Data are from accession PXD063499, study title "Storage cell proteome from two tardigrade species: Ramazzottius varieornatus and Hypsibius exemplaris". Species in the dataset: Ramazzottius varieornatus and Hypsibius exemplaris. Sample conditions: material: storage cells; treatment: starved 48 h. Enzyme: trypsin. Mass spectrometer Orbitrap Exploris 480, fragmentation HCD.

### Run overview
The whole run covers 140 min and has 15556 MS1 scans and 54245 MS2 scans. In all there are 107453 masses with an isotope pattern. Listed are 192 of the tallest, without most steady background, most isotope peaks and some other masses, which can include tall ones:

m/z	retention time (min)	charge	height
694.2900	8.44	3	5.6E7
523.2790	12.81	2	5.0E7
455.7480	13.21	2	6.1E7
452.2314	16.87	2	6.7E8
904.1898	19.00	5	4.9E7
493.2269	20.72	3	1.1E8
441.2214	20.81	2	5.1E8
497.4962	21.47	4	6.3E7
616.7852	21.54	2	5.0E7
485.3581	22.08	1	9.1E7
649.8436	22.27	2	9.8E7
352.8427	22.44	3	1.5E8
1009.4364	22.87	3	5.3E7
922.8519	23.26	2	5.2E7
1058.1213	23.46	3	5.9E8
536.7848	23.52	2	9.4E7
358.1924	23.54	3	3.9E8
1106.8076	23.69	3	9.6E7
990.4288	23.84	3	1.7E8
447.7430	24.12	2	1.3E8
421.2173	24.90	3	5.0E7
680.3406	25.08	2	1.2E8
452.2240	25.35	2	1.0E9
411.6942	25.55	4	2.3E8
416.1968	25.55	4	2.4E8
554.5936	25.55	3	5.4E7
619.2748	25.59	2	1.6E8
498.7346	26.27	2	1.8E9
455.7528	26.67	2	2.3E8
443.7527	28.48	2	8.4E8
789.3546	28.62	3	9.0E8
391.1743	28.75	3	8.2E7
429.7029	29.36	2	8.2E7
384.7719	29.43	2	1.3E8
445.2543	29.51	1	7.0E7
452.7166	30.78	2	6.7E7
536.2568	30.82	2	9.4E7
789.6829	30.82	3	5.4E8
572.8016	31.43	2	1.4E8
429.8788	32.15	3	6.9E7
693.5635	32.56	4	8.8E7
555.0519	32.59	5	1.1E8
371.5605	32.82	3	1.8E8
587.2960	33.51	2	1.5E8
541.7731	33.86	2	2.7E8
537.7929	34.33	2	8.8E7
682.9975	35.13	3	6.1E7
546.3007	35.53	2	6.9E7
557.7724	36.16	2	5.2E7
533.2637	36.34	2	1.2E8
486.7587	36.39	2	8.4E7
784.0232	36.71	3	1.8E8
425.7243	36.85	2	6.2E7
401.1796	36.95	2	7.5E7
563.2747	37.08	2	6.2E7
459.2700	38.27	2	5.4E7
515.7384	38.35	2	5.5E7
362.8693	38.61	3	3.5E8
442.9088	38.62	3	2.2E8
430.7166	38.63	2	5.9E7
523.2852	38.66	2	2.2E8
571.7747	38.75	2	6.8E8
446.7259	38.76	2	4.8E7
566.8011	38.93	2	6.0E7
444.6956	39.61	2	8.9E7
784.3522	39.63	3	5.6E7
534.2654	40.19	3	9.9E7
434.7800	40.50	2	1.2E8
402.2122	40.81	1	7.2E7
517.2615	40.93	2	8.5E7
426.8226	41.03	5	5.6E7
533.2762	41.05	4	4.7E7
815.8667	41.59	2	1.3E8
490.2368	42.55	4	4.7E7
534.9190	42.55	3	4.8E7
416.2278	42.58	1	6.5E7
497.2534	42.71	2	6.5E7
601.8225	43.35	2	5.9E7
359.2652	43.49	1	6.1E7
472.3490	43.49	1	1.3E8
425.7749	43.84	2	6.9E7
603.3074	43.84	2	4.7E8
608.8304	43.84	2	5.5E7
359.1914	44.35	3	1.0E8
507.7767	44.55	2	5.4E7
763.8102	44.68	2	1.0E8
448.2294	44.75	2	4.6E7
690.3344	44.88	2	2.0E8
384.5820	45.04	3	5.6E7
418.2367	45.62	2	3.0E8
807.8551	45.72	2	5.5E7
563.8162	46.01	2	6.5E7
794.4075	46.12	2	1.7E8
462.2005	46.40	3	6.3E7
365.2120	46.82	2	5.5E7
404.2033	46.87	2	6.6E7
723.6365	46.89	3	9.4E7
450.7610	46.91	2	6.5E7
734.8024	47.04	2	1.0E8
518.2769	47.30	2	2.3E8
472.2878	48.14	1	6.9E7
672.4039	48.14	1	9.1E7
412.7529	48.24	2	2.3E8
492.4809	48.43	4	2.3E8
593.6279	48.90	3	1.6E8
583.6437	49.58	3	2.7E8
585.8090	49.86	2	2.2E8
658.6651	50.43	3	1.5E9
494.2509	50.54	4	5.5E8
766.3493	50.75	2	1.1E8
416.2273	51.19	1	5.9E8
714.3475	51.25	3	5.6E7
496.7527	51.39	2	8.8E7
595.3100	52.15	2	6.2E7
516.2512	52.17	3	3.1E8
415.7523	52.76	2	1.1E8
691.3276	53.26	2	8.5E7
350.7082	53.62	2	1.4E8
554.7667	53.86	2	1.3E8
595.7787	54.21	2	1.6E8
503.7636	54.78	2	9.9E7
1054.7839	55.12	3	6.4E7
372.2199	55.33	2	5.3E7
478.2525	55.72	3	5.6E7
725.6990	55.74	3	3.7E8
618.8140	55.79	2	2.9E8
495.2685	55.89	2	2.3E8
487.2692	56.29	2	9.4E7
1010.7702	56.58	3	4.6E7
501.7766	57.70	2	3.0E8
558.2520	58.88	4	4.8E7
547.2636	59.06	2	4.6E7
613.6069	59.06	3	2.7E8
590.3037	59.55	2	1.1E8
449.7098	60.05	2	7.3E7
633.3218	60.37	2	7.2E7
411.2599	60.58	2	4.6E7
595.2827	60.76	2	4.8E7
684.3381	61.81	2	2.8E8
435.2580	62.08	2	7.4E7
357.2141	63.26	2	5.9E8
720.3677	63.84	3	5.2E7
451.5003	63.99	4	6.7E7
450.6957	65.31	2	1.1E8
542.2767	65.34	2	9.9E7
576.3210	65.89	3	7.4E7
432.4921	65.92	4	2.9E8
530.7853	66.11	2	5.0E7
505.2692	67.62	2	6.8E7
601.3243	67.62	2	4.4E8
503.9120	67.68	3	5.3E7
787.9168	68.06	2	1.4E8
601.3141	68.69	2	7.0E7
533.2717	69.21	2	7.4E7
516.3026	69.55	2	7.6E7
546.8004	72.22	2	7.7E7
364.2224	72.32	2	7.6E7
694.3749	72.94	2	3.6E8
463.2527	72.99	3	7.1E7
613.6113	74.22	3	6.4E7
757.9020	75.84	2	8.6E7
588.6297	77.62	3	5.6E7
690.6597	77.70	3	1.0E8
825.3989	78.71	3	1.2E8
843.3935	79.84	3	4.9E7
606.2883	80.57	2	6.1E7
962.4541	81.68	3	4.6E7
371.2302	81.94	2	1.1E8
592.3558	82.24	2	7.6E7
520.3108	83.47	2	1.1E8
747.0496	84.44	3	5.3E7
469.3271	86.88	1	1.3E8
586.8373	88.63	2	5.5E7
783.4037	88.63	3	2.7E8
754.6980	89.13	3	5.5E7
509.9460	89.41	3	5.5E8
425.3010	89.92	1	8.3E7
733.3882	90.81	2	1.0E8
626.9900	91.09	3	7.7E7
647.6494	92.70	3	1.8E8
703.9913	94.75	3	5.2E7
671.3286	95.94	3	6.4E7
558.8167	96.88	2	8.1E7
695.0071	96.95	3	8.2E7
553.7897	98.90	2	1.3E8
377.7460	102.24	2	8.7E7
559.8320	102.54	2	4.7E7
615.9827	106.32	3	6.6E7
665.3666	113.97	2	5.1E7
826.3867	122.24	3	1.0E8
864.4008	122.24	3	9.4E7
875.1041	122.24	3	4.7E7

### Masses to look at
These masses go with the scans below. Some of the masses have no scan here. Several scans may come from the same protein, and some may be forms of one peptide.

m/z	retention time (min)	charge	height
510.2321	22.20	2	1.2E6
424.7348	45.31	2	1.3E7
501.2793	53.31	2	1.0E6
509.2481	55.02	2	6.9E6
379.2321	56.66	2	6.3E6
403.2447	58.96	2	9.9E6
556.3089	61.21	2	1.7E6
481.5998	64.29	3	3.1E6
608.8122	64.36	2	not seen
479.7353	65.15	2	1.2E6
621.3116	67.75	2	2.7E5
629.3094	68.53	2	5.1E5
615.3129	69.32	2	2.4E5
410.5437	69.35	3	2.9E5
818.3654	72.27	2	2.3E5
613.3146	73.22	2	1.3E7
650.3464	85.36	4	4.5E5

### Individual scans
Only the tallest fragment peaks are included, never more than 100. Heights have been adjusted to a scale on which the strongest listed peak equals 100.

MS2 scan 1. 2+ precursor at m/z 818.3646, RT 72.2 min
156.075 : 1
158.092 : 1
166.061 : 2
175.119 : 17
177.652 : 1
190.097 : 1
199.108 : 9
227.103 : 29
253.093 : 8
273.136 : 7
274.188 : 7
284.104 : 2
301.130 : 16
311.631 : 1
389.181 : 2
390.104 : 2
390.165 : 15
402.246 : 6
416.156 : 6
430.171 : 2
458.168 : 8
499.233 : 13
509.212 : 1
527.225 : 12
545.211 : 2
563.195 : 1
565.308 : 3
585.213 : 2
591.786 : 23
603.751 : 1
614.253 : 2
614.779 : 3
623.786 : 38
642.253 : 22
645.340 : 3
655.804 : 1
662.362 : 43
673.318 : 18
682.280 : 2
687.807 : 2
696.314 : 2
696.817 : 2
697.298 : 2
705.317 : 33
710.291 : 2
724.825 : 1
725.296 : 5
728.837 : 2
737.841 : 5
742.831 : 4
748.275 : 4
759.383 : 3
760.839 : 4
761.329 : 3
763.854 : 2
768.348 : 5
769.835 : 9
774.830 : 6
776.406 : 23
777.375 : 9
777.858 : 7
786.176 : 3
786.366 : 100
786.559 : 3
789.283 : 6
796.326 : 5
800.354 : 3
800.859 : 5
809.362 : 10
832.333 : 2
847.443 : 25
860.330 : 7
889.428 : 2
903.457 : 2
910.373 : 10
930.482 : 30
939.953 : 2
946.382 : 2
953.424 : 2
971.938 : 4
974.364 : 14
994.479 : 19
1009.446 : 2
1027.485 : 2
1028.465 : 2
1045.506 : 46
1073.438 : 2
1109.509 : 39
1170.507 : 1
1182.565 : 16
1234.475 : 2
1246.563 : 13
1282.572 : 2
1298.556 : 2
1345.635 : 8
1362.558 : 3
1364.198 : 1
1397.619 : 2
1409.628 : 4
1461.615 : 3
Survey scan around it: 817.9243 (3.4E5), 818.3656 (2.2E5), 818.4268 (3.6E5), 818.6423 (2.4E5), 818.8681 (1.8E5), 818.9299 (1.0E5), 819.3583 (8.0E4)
Best match: PEYHDM[Oxidation]ANPYQVR (99%)
Assigned peaks: y1-NH3 at 158.092; y1 at 175.119; a2 at 199.108; b2 at 227.103; internal HD at 253.093; internal YH-CO at 273.136; y2 at 274.188; internal YH at 301.130; internal PYQ at 389.181; b3 at 390.165; y3 at 402.246; internal YHD at 416.156; internal EYH at 430.171; a4 at 499.233; b4-H2O at 509.212; b4 at 527.225; internal YHDM[Oxidation] at 563.195; y4 at 565.308; y10-CH4SO²⁺ at 591.786; a5 at 614.253; y10-H2O²⁺ at 614.779; y10²⁺ at 623.786; b5 at 642.253; y5-NH3 at 645.340; y5 at 662.362; y11-CH4SO²⁺ at 673.318; y11-H2O²⁺ at 696.314; y11-H2O²⁺ isotope at 696.817; y11²⁺ at 705.317; y12-CH4SO²⁺ at 737.841; y6-NH3 at 759.383; y12-H2O²⁺ at 760.839; y12-NH3²⁺ at 761.329; y12²⁺ at 769.835; y6 at 776.406; p-CH4SO²⁺ at 786.366; b6 at 789.283; b7-CH4SO at 796.326; p-H2O²⁺ at 809.362; a7 at 832.333; y7 at 847.443; b7 at 860.330; b8-CH4SO at 910.373; y8-CH4SO at 930.482; b8 at 974.364; y8 at 994.479; y9-CH4SO at 1045.506; y9 at 1109.509; y10-CH4SO at 1182.565; b10 at 1234.475; y10 at 1246.563; y11-CH4SO at 1345.635; b12-CH4SO at 1397.619; y11 at 1409.628; b12 at 1461.615

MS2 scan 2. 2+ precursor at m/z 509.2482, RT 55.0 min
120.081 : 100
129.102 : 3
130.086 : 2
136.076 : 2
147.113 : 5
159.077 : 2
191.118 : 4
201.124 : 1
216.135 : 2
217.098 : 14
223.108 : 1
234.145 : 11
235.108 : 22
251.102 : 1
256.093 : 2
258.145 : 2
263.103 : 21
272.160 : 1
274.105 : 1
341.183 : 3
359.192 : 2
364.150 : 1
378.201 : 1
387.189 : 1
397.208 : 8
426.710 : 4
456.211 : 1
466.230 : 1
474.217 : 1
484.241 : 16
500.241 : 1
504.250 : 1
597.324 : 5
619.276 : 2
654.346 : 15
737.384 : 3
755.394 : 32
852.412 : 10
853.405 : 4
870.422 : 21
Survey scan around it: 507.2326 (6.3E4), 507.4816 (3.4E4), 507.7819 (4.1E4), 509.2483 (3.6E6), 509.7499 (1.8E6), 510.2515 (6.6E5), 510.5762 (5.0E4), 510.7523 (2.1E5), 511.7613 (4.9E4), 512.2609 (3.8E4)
Best match: FDTGLSYSK (99%)
Assigned peaks: imm F at 120.081; y1-H2O at 129.102; y1-NH3 at 130.086; imm Y at 136.076; y1 at 147.113; internal TG at 159.077; internal LS at 201.124; y2-H2O at 216.135; internal SY-CO at 223.108; y2 at 234.145; a2 at 235.108; internal SY at 251.102; internal DTG-H2O at 256.093; internal GLS at 258.145; b2 at 263.103; internal TGL at 272.160; internal DTG at 274.105; internal TGLS at 359.192; b3 at 364.150; y7²⁺ at 378.201; internal DTGL at 387.189; y3 at 397.208; y8-H2O²⁺ at 426.710; y4-H2O at 466.230; y4 at 484.241; p-H2O²⁺ at 500.241; y5 at 597.324; y6 at 654.346; y7-H2O at 737.384; y7 at 755.394; y8-H2O at 852.412; y8 at 870.422

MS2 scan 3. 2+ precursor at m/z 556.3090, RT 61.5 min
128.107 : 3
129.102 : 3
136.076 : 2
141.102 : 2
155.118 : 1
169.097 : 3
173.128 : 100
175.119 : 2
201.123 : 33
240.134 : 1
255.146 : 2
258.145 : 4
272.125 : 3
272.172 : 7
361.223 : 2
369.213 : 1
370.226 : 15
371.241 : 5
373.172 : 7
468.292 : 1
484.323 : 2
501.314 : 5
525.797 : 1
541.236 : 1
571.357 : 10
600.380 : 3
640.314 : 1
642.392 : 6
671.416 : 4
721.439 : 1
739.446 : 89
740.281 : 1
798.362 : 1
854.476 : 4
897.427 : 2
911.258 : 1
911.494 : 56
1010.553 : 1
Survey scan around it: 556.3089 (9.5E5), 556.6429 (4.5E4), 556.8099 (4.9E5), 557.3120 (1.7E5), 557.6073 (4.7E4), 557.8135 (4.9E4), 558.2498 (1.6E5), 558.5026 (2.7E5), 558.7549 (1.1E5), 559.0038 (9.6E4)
Best match: TVGDPASIVPR (99%)
Assigned peaks: internal PA-CO at 141.102; internal PA at 169.097; a2 at 173.128; y1 at 175.119; b2 at 201.123; b3-H2O at 240.134; y2-NH3 at 255.146; b3 at 258.145; internal VGD at 272.125; y2 at 272.172; y7-H2O²⁺ at 361.223; internal PASI at 369.213; y7²⁺ at 370.226; y3 at 371.241; b4 at 373.172; y4 at 484.323; y5 at 571.357; y6 at 642.392; y7-H2O at 721.439; y7 at 739.446; y8 at 854.476; y9 at 911.494

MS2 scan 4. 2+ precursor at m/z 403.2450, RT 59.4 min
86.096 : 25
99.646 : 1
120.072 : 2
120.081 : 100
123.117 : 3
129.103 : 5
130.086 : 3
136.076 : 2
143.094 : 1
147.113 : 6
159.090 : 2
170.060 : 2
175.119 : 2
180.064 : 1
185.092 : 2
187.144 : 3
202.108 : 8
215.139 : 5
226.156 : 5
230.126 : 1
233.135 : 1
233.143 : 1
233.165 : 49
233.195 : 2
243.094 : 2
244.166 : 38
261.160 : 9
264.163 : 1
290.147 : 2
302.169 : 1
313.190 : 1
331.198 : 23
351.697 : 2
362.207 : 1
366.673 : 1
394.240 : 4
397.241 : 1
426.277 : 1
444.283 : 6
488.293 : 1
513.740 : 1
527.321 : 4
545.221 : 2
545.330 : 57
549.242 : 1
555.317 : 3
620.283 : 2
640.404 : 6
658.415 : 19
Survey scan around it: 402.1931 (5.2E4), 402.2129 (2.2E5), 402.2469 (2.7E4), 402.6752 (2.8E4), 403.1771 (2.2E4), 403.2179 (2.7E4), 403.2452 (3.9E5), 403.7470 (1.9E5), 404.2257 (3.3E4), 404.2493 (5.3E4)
Best match: FLTLSPK (60%) or FLTISPK (35%)
Mass alone cannot separate the I and L versions.
Assigned peaks for the first candidate: imm L/I at 86.096; imm F at 120.081; y1-H2O at 129.103; y1-NH3 at 130.086; y1 at 147.113; internal SP at 185.092; internal LT-CO at 187.144; internal LT at 215.139; y2-H2O at 226.156; a2 at 233.165; y2 at 244.166; b2 at 261.160; y5-H2O²⁺ at 264.163; internal TLS at 302.169; y3-H2O at 313.190; y3 at 331.198; b3 at 362.207; p-H2O²⁺ at 394.240; y4 at 444.283; y5-H2O at 527.321; y5 at 545.330; y6-H2O at 640.404; y6 at 658.415

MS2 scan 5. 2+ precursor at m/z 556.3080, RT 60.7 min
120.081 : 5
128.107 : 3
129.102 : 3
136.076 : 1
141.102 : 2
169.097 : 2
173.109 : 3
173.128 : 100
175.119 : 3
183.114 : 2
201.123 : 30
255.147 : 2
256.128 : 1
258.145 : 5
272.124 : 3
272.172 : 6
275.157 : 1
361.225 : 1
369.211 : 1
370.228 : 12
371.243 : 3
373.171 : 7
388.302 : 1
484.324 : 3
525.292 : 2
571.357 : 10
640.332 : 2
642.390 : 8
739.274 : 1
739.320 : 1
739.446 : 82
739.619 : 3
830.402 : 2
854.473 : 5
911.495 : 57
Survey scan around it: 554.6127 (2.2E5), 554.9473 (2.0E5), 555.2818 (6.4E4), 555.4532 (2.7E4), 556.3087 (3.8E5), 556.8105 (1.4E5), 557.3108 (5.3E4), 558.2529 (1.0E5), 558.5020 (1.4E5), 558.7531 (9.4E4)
Same precursor as scan 3. Recurring here: scan 3's y3, y4, y5, y6, y7, y7²⁺, y8 and y9.
Best match: TVGDPASIVPR (99%)
Assigned peaks: internal PA-CO at 141.102; internal PA at 169.097; a2 at 173.128; y1 at 175.119; b2-H2O at 183.114; b2 at 201.123; y2-NH3 at 255.147; internal PAS at 256.128; b3 at 258.145; internal VGD at 272.124; y2 at 272.172; y7-H2O²⁺ at 361.225; internal PASI at 369.211; y7²⁺ at 370.228; y3 at 371.243; b4 at 373.171; y4 at 484.324; y5 at 571.357; y6 at 642.390; y7 at 739.446; y8 at 854.473; y9 at 911.495

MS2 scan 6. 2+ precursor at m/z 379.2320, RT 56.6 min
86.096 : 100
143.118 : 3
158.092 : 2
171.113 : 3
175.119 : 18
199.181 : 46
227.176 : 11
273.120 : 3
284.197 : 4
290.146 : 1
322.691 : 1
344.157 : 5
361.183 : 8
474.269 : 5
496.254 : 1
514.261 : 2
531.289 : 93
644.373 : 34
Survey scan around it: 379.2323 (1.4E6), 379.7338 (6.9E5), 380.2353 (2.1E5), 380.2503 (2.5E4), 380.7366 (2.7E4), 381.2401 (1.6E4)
Best match: ILGIADR (99%)
Assigned peaks: imm L/I at 86.096; internal LG-CO at 143.118; y1-NH3 at 158.092; internal LG at 171.113; y1 at 175.119; a2 at 199.181; b2 at 227.176; y2-NH3 at 273.120; b3 at 284.197; y2 at 290.146; y6²⁺ at 322.691; y3-NH3 at 344.157; y3 at 361.183; y4 at 474.269; y5-NH3 at 514.261; y5 at 531.289; y6 at 644.373

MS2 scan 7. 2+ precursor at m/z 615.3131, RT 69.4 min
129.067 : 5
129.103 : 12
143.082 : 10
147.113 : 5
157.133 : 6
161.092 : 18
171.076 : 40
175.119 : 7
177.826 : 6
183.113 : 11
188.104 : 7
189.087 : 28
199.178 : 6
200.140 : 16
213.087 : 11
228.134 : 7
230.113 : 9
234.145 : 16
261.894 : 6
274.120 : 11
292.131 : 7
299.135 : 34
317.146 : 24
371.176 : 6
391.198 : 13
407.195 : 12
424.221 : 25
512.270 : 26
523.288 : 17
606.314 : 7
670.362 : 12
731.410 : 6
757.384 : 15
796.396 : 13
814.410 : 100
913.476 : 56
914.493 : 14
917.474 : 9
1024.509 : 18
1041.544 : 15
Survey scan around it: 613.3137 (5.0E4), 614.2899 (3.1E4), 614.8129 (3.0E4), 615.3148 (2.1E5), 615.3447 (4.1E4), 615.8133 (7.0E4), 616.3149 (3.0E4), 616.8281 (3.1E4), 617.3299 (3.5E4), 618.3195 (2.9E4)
Best match: STQVGSFVW[Trp->Kynurenin]SK (90%)
Assigned peaks: y1-H2O at 129.103; y1 at 147.113; a2 at 161.092; b2-H2O at 171.076; b2 at 189.087; internal QV-CO at 200.140; internal QV at 228.134; internal TQ at 230.113; y2 at 234.145; internal GSF-H2O at 274.120; internal GSF at 292.131; b3-H2O at 299.135; b3 at 317.146; internal VGSF at 391.198; y3-NH3 at 407.195; y3 at 424.221; y9-H2O²⁺ at 512.270; y4 at 523.288; y5 at 670.362; y6 at 757.384; y7-H2O at 796.396; y7 at 814.410; y8 at 913.476; y9-NH3 at 1024.509; y9 at 1041.544

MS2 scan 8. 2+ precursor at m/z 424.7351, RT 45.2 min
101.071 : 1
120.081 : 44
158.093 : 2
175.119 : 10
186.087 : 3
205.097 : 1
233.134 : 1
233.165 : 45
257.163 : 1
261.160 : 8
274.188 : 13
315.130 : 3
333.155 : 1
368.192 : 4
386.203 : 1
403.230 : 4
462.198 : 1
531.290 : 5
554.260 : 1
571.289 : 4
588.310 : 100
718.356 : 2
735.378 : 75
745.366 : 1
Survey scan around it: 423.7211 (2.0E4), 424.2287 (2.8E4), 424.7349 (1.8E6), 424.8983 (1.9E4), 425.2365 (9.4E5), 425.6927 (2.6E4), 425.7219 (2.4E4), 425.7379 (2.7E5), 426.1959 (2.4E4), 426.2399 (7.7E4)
Best match: IFGQEVR (99%)
Assigned peaks: imm Q at 101.071; imm F at 120.081; y1-NH3 at 158.093; y1 at 175.119; internal GQ at 186.087; internal FG at 205.097; a2 at 233.165; y2-NH3 at 257.163; b2 at 261.160; y2 at 274.188; internal GQE at 315.130; internal FGQ at 333.155; y6²⁺ at 368.192; y3-NH3 at 386.203; y3 at 403.230; internal FGQE at 462.198; y4 at 531.290; y5-NH3 at 571.289; y5 at 588.310; y6-NH3 at 718.356; y6 at 735.378

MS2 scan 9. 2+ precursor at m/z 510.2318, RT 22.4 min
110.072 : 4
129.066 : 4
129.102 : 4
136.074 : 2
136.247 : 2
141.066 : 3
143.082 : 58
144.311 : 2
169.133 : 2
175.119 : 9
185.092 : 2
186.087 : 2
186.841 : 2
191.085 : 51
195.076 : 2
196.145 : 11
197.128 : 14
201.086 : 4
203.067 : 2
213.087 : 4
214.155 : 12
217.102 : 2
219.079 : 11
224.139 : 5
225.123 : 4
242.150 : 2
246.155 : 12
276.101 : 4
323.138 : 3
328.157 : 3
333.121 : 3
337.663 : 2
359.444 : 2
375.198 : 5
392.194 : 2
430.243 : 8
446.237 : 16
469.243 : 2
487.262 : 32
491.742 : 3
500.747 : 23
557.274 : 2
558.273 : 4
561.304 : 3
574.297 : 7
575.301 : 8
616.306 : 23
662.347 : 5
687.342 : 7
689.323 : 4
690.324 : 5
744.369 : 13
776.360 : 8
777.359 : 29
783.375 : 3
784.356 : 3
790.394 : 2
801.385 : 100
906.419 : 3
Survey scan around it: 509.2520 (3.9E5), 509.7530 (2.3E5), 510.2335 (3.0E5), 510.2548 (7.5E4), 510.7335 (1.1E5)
Best match: SMGGAEGPSAR (99%)
Assigned peaks: internal GA at 129.066; y1 at 175.119; internal PS at 185.092; internal GGA at 186.087; a2 at 191.085; internal AE at 201.086; b2 at 219.079; y2 at 246.155; b3 at 276.101; b4 at 333.121; y9-H2O²⁺ at 392.194; y4 at 430.243; y5 at 487.262; y6 at 616.306; y7 at 687.342; y8 at 744.369; y9-H2O at 783.375; y9-NH3 at 784.356; y9 at 801.385
Likely also present: QLSDQAEAR, charge 2, m/z 509.25; its peaks: b2 at 242.150; y3 at 375.198; y4 at 446.237; y5 at 574.297; y6 at 689.323

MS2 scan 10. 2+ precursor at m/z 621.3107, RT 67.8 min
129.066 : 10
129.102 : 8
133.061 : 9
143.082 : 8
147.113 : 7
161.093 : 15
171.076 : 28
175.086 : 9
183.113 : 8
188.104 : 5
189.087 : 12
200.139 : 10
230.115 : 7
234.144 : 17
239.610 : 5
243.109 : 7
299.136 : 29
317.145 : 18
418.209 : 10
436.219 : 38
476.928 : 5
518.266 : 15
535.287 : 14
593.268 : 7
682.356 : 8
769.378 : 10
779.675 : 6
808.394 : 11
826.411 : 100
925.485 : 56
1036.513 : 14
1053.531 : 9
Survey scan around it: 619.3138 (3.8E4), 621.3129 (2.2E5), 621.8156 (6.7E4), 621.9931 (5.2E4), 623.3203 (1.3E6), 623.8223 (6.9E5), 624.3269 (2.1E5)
Compared with scan 7, this peptide measures about 12.00 Da heavier. Shared peaks include that scan's b2, b3, y1 and y2. Moved by the same mass: that scan's y3 to 436.219, y4 to 535.287, y5 to 682.356, y7 to 826.411, y8 to 925.485.
Best match: STQVGSFVW[Oxidation]SK (90%)
Assigned peaks: y1-H2O at 129.102; y1 at 147.113; a2 at 161.093; b2-H2O at 171.076; b2 at 189.087; internal TQ at 230.115; y2 at 234.144; b3-H2O at 299.136; b3 at 317.145; y3-H2O at 418.209; y3 at 436.219; y4-NH3 at 518.266; y4 at 535.287; y5 at 682.356; y7-H2O at 808.394; y7 at 826.411; y8 at 925.485; y9-NH3 at 1036.513; y9 at 1053.531

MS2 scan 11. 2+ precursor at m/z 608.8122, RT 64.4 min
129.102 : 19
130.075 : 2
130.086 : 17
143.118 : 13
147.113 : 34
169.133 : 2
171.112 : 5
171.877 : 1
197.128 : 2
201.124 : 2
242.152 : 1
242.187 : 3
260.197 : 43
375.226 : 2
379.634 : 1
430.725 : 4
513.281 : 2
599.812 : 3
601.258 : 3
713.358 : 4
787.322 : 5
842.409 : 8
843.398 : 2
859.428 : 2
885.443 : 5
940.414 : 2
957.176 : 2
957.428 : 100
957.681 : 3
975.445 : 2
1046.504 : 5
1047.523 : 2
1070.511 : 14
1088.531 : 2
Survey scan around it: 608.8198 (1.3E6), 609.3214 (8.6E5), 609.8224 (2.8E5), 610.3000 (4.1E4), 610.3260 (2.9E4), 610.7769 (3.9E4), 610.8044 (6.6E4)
Best match: GIADRAEEDIK (99%)
Assigned peaks: y1-H2O at 129.102; y1-NH3 at 130.086; a2 at 143.118; y1 at 147.113; b2 at 171.112; b3 at 242.152; y2-H2O at 242.187; y2 at 260.197; y3 at 375.226; y7²⁺ at 430.725; b5 at 513.281; p-H2O²⁺ at 599.812; b7 at 713.358; b8 at 842.409; b9-NH3 at 940.414; b9 at 957.428; y9 at 1046.504; b10 at 1070.511

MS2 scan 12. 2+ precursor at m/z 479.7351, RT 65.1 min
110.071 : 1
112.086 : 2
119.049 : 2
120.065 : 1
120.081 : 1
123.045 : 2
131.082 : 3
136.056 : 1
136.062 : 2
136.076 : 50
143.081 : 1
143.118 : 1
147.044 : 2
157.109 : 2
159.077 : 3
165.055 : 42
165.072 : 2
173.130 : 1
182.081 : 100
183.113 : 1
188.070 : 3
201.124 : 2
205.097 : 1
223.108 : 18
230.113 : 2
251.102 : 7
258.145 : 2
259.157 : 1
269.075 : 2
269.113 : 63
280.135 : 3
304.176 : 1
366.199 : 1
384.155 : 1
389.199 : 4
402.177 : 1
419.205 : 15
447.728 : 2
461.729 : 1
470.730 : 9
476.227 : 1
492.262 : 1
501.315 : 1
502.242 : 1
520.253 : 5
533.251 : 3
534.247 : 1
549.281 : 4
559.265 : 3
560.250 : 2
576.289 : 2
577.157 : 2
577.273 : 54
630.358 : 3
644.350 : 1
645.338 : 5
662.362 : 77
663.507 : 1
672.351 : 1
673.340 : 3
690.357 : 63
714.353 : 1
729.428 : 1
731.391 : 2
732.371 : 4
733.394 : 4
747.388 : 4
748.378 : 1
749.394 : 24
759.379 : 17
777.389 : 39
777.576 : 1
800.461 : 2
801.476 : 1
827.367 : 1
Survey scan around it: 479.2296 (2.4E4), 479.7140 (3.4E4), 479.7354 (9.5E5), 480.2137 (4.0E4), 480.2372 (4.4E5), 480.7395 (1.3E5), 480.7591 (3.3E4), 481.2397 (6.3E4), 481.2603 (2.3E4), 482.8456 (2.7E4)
Best match: RFDTGLSY (99%)
Assigned peaks: imm R-NH3 at 112.086; imm F at 120.081; internal TG-CO at 131.082; imm Y at 136.076; internal TG at 159.077; internal LS-CO at 173.130; y1 at 182.081; internal LS-H2O at 183.113; internal LS at 201.124; y2-H2O at 251.102; internal GLS at 258.145; y2 at 269.113; b5-H2O²⁺ at 280.135; b2 at 304.176; b7²⁺ at 389.199; b3-NH3 at 402.177; b3 at 419.205; p-H2O²⁺ at 470.730; b4-H2O at 502.242; b4 at 520.253; a5 at 549.281; b5-H2O at 559.265; b5-NH3 at 560.250; b5 at 577.273; a6 at 662.362; b6-H2O at 672.351; b6 at 690.357; a7 at 749.394; b7-H2O at 759.379; b7 at 777.389

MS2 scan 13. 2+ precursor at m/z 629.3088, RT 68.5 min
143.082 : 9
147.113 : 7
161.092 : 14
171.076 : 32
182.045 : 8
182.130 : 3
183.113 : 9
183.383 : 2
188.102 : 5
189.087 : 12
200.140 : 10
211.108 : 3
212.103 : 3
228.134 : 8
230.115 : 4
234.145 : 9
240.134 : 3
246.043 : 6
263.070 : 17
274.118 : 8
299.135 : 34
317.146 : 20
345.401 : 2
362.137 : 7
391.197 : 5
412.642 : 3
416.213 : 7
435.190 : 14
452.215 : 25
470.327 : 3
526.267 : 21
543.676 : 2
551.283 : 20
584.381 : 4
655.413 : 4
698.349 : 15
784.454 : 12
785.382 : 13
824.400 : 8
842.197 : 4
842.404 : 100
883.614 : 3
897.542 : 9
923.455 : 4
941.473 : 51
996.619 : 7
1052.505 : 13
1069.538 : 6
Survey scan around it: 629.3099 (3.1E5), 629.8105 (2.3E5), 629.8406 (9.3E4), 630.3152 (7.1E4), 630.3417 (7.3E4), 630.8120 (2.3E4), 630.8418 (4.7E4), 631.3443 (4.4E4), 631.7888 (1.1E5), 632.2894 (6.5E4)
Against scan 10, the neutral mass is about 16.00 Da heavier. The peaks in common include scan 10's b2, b3, y1 and y2. Moved by the same mass: scan 10's y3 to 452.215, y4 to 551.283, y5 to 698.349, y7 to 842.404, y8 to 941.473.
Best match: STQVGSFVW[Dioxidation]SK (90%)
Assigned peaks: y1 at 147.113; a2 at 161.092; b2-H2O at 171.076; b2 at 189.087; internal QV-CO at 200.140; internal TQ-H2O at 212.103; internal QV at 228.134; internal TQ at 230.115; y2 at 234.145; b3-H2O at 299.135; b3 at 317.146; internal VGSF at 391.197; b4 at 416.213; y3-NH3 at 435.190; y3 at 452.215; y9-H2O²⁺ at 526.267; y4 at 551.283; y5 at 698.349; y6 at 785.382; y7-H2O at 824.400; y7 at 842.404; y8-H2O at 923.455; y8 at 941.473; y9-NH3 at 1052.505; y9 at 1069.538

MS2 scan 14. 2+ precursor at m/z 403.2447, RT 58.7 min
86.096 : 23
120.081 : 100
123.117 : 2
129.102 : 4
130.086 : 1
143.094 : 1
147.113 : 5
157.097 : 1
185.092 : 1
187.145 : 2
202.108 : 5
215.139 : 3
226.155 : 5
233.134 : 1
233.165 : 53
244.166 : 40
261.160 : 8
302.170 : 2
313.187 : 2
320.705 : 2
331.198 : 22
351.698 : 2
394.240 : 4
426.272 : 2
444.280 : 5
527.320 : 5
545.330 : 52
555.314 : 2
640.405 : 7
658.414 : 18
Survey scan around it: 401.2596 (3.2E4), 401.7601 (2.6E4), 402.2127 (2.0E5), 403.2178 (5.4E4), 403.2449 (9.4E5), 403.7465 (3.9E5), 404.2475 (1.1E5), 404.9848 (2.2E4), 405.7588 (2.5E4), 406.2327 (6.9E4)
Best match: FLTLSPK (60%) or FLTISPK (35%)
Mass alone cannot separate the I and L versions.
Assigned peaks for the first candidate: imm L/I at 86.096; imm F at 120.081; y1-H2O at 129.102; y1-NH3 at 130.086; y1 at 147.113; internal SP-CO at 157.097; internal SP at 185.092; internal LT-CO at 187.145; internal LT at 215.139; y2-H2O at 226.155; a2 at 233.165; y2 at 244.166; b2 at 261.160; internal TLS at 302.170; y3-H2O at 313.187; y6-H2O²⁺ at 320.705; y3 at 331.198; p-H2O²⁺ at 394.240; y4-H2O at 426.272; y4 at 444.280; y5-H2O at 527.320; y5 at 545.330; y6-H2O at 640.405; y6 at 658.414

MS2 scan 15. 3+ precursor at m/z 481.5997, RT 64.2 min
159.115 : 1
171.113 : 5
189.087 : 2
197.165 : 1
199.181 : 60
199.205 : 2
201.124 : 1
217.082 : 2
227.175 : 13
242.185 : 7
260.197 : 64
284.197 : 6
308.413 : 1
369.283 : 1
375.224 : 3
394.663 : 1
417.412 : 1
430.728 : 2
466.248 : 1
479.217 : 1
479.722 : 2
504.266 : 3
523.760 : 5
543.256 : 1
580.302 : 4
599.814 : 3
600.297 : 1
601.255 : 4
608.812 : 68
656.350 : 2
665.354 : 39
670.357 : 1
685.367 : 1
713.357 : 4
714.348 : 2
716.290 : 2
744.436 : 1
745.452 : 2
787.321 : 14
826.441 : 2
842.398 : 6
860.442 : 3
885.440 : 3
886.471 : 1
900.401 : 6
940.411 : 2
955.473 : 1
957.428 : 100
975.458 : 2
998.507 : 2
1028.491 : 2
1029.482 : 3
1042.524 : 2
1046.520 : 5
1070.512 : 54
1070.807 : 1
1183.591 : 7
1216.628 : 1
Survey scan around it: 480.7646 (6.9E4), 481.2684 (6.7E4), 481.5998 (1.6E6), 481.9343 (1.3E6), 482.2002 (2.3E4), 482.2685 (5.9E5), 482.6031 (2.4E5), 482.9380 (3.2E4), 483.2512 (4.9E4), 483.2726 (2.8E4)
Against scan 11, this peptide measures about 226.17 Da heavier. Shared peaks include that scan's y2, y3, y7²⁺ and y9. Moved by the same mass: scan 11's b9 to 1183.591 (b11 here).
Best match: ILGIADRAEEDIK (99%)
Assigned peaks: internal LG at 171.113; a2 at 199.181; b2 at 227.175; y2-H2O at 242.185; y2 at 260.197; b3 at 284.197; y3 at 375.224; y7²⁺ at 430.728; y4 at 504.266; y9²⁺ at 523.760; y10²⁺ at 580.302; y11-NH3²⁺ at 600.297; y11²⁺ at 608.812; y12-H2O²⁺ at 656.350; y12²⁺ at 665.354; y7 at 860.442; y9-NH3 at 1029.482; y9 at 1046.520; b11 at 1183.591; y11 at 1216.628

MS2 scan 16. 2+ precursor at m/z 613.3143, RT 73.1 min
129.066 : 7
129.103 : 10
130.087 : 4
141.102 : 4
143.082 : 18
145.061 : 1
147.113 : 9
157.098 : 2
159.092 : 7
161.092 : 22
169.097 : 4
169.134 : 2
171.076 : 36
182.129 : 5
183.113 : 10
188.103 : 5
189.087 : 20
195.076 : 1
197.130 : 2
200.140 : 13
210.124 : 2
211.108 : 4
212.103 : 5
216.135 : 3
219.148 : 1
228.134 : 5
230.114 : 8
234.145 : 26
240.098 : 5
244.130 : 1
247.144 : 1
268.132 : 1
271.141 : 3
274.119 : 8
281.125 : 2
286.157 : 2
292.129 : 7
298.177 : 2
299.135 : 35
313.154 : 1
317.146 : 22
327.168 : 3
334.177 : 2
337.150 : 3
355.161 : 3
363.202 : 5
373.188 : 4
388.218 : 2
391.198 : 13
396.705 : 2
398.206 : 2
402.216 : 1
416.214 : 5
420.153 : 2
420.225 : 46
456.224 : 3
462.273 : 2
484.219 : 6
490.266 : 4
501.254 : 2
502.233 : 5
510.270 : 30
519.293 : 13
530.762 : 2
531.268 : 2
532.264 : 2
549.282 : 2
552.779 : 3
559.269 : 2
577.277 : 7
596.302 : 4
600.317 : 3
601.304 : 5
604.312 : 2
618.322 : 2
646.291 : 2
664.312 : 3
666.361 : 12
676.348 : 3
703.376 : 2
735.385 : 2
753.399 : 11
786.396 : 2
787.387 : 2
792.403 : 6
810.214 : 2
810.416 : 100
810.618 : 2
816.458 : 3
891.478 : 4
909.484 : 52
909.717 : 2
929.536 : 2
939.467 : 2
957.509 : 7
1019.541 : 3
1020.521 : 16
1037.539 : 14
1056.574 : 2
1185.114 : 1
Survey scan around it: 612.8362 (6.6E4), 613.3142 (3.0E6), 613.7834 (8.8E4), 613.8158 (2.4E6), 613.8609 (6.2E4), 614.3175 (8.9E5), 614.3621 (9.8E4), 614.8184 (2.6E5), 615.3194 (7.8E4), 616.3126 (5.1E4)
Against scan 7, the neutral mass is about 4.00 Da lighter. Shared peaks include scan 7's b2, b3, y1 and y2. Moved by the same mass: that scan's y3 to 420.225, y4 to 519.293, y5 to 666.361, y6 to 753.399, y7 to 810.416.
Best match: STQVGSFVWSK (99%)
Assigned peaks: y1-H2O at 129.103; y1-NH3 at 130.087; internal GS at 145.061; y1 at 147.113; internal VG at 157.098; imm W at 159.092; a2 at 161.092; b2-H2O at 171.076; b2 at 189.087; internal QV-CO at 200.140; internal TQ-H2O at 212.103; y2-H2O at 216.135; internal FV-CO at 219.148; internal QV at 228.134; internal TQ at 230.114; y2 at 234.145; internal VGS at 244.130; internal FV at 247.144; internal WS at 274.119; internal VW at 286.157; internal GSF at 292.129; b3-H2O at 299.135; b3 at 317.146; internal SFV at 334.177; internal VWS at 373.188; a4 at 388.218; internal VGSF at 391.198; y7-H2O²⁺ at 396.705; b4-H2O at 398.206; y3-H2O at 402.216; b4 at 416.214; y3 at 420.225; y9-H2O²⁺ at 510.270; y4 at 519.293; p-H2O²⁺ at 604.312; y5 at 666.361; y6-H2O at 735.385; y6 at 753.399; y7-H2O at 792.403; y7 at 810.416; y8-H2O at 891.478; y8 at 909.484; y9-H2O at 1019.541; y9-NH3 at 1020.521; y9 at 1037.539

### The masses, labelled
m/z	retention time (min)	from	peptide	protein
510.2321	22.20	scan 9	SMGGAEGPSAR	Vitellogenin (A0A1D1UN12)
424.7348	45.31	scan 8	IFGQEVR	Vitellogenin (A0A1D1UN12)
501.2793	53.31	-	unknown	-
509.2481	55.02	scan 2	FDTGLSYSK	Vitellogenin (A0A1D1UN12)
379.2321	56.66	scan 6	ILGIADR	Vitellogenin (A0A1D1UN12)
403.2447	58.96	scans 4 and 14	FLTLSPK (I or L uncertain)	Vitellogenin (A0A1D1UN12)
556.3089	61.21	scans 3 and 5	TVGDPASIVPR	Vitellogenin (A0A1D1UN12)
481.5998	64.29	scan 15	ILGIADRAEEDIK	Vitellogenin (A0A1D1UN12)
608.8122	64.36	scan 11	GIADRAEEDIK	Vitellogenin (A0A1D1UN12)
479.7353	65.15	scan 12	RFDTGLSY	Vitellogenin (A0A1D1UN12)
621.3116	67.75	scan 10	STQVGSFVW[Oxidation]SK	Vitellogenin (A0A1D1UN12)
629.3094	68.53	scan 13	STQVGSFVW[Dioxidation]SK	Vitellogenin (A0A1D1UN12)
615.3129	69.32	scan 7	STQVGSFVW[Trp->Kynurenin]SK	Vitellogenin (A0A1D1UN12)
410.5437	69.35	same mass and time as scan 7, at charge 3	STQVGSFVW[Trp->Kynurenin]SK	Vitellogenin (A0A1D1UN12)
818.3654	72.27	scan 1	PEYHDM[Oxidation]ANPYQVR	Vitellogenin (A0A1D1UN12)
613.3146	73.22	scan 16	STQVGSFVWSK	Vitellogenin (A0A1D1UN12)
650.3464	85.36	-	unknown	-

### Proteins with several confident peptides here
- Scans 1, 2, 3, 4, 5, 6, 7, 8, 9, 10, 11, 12, 13, 14, 15 and 16: 11 peptides of Vitellogenin (RvY_01318-1, A0A1D1UN12). These scans cover residues 660-672, 701-711, 739-748, 769-779, 830-840, 860-872 and 879-892 of its 1860 residues.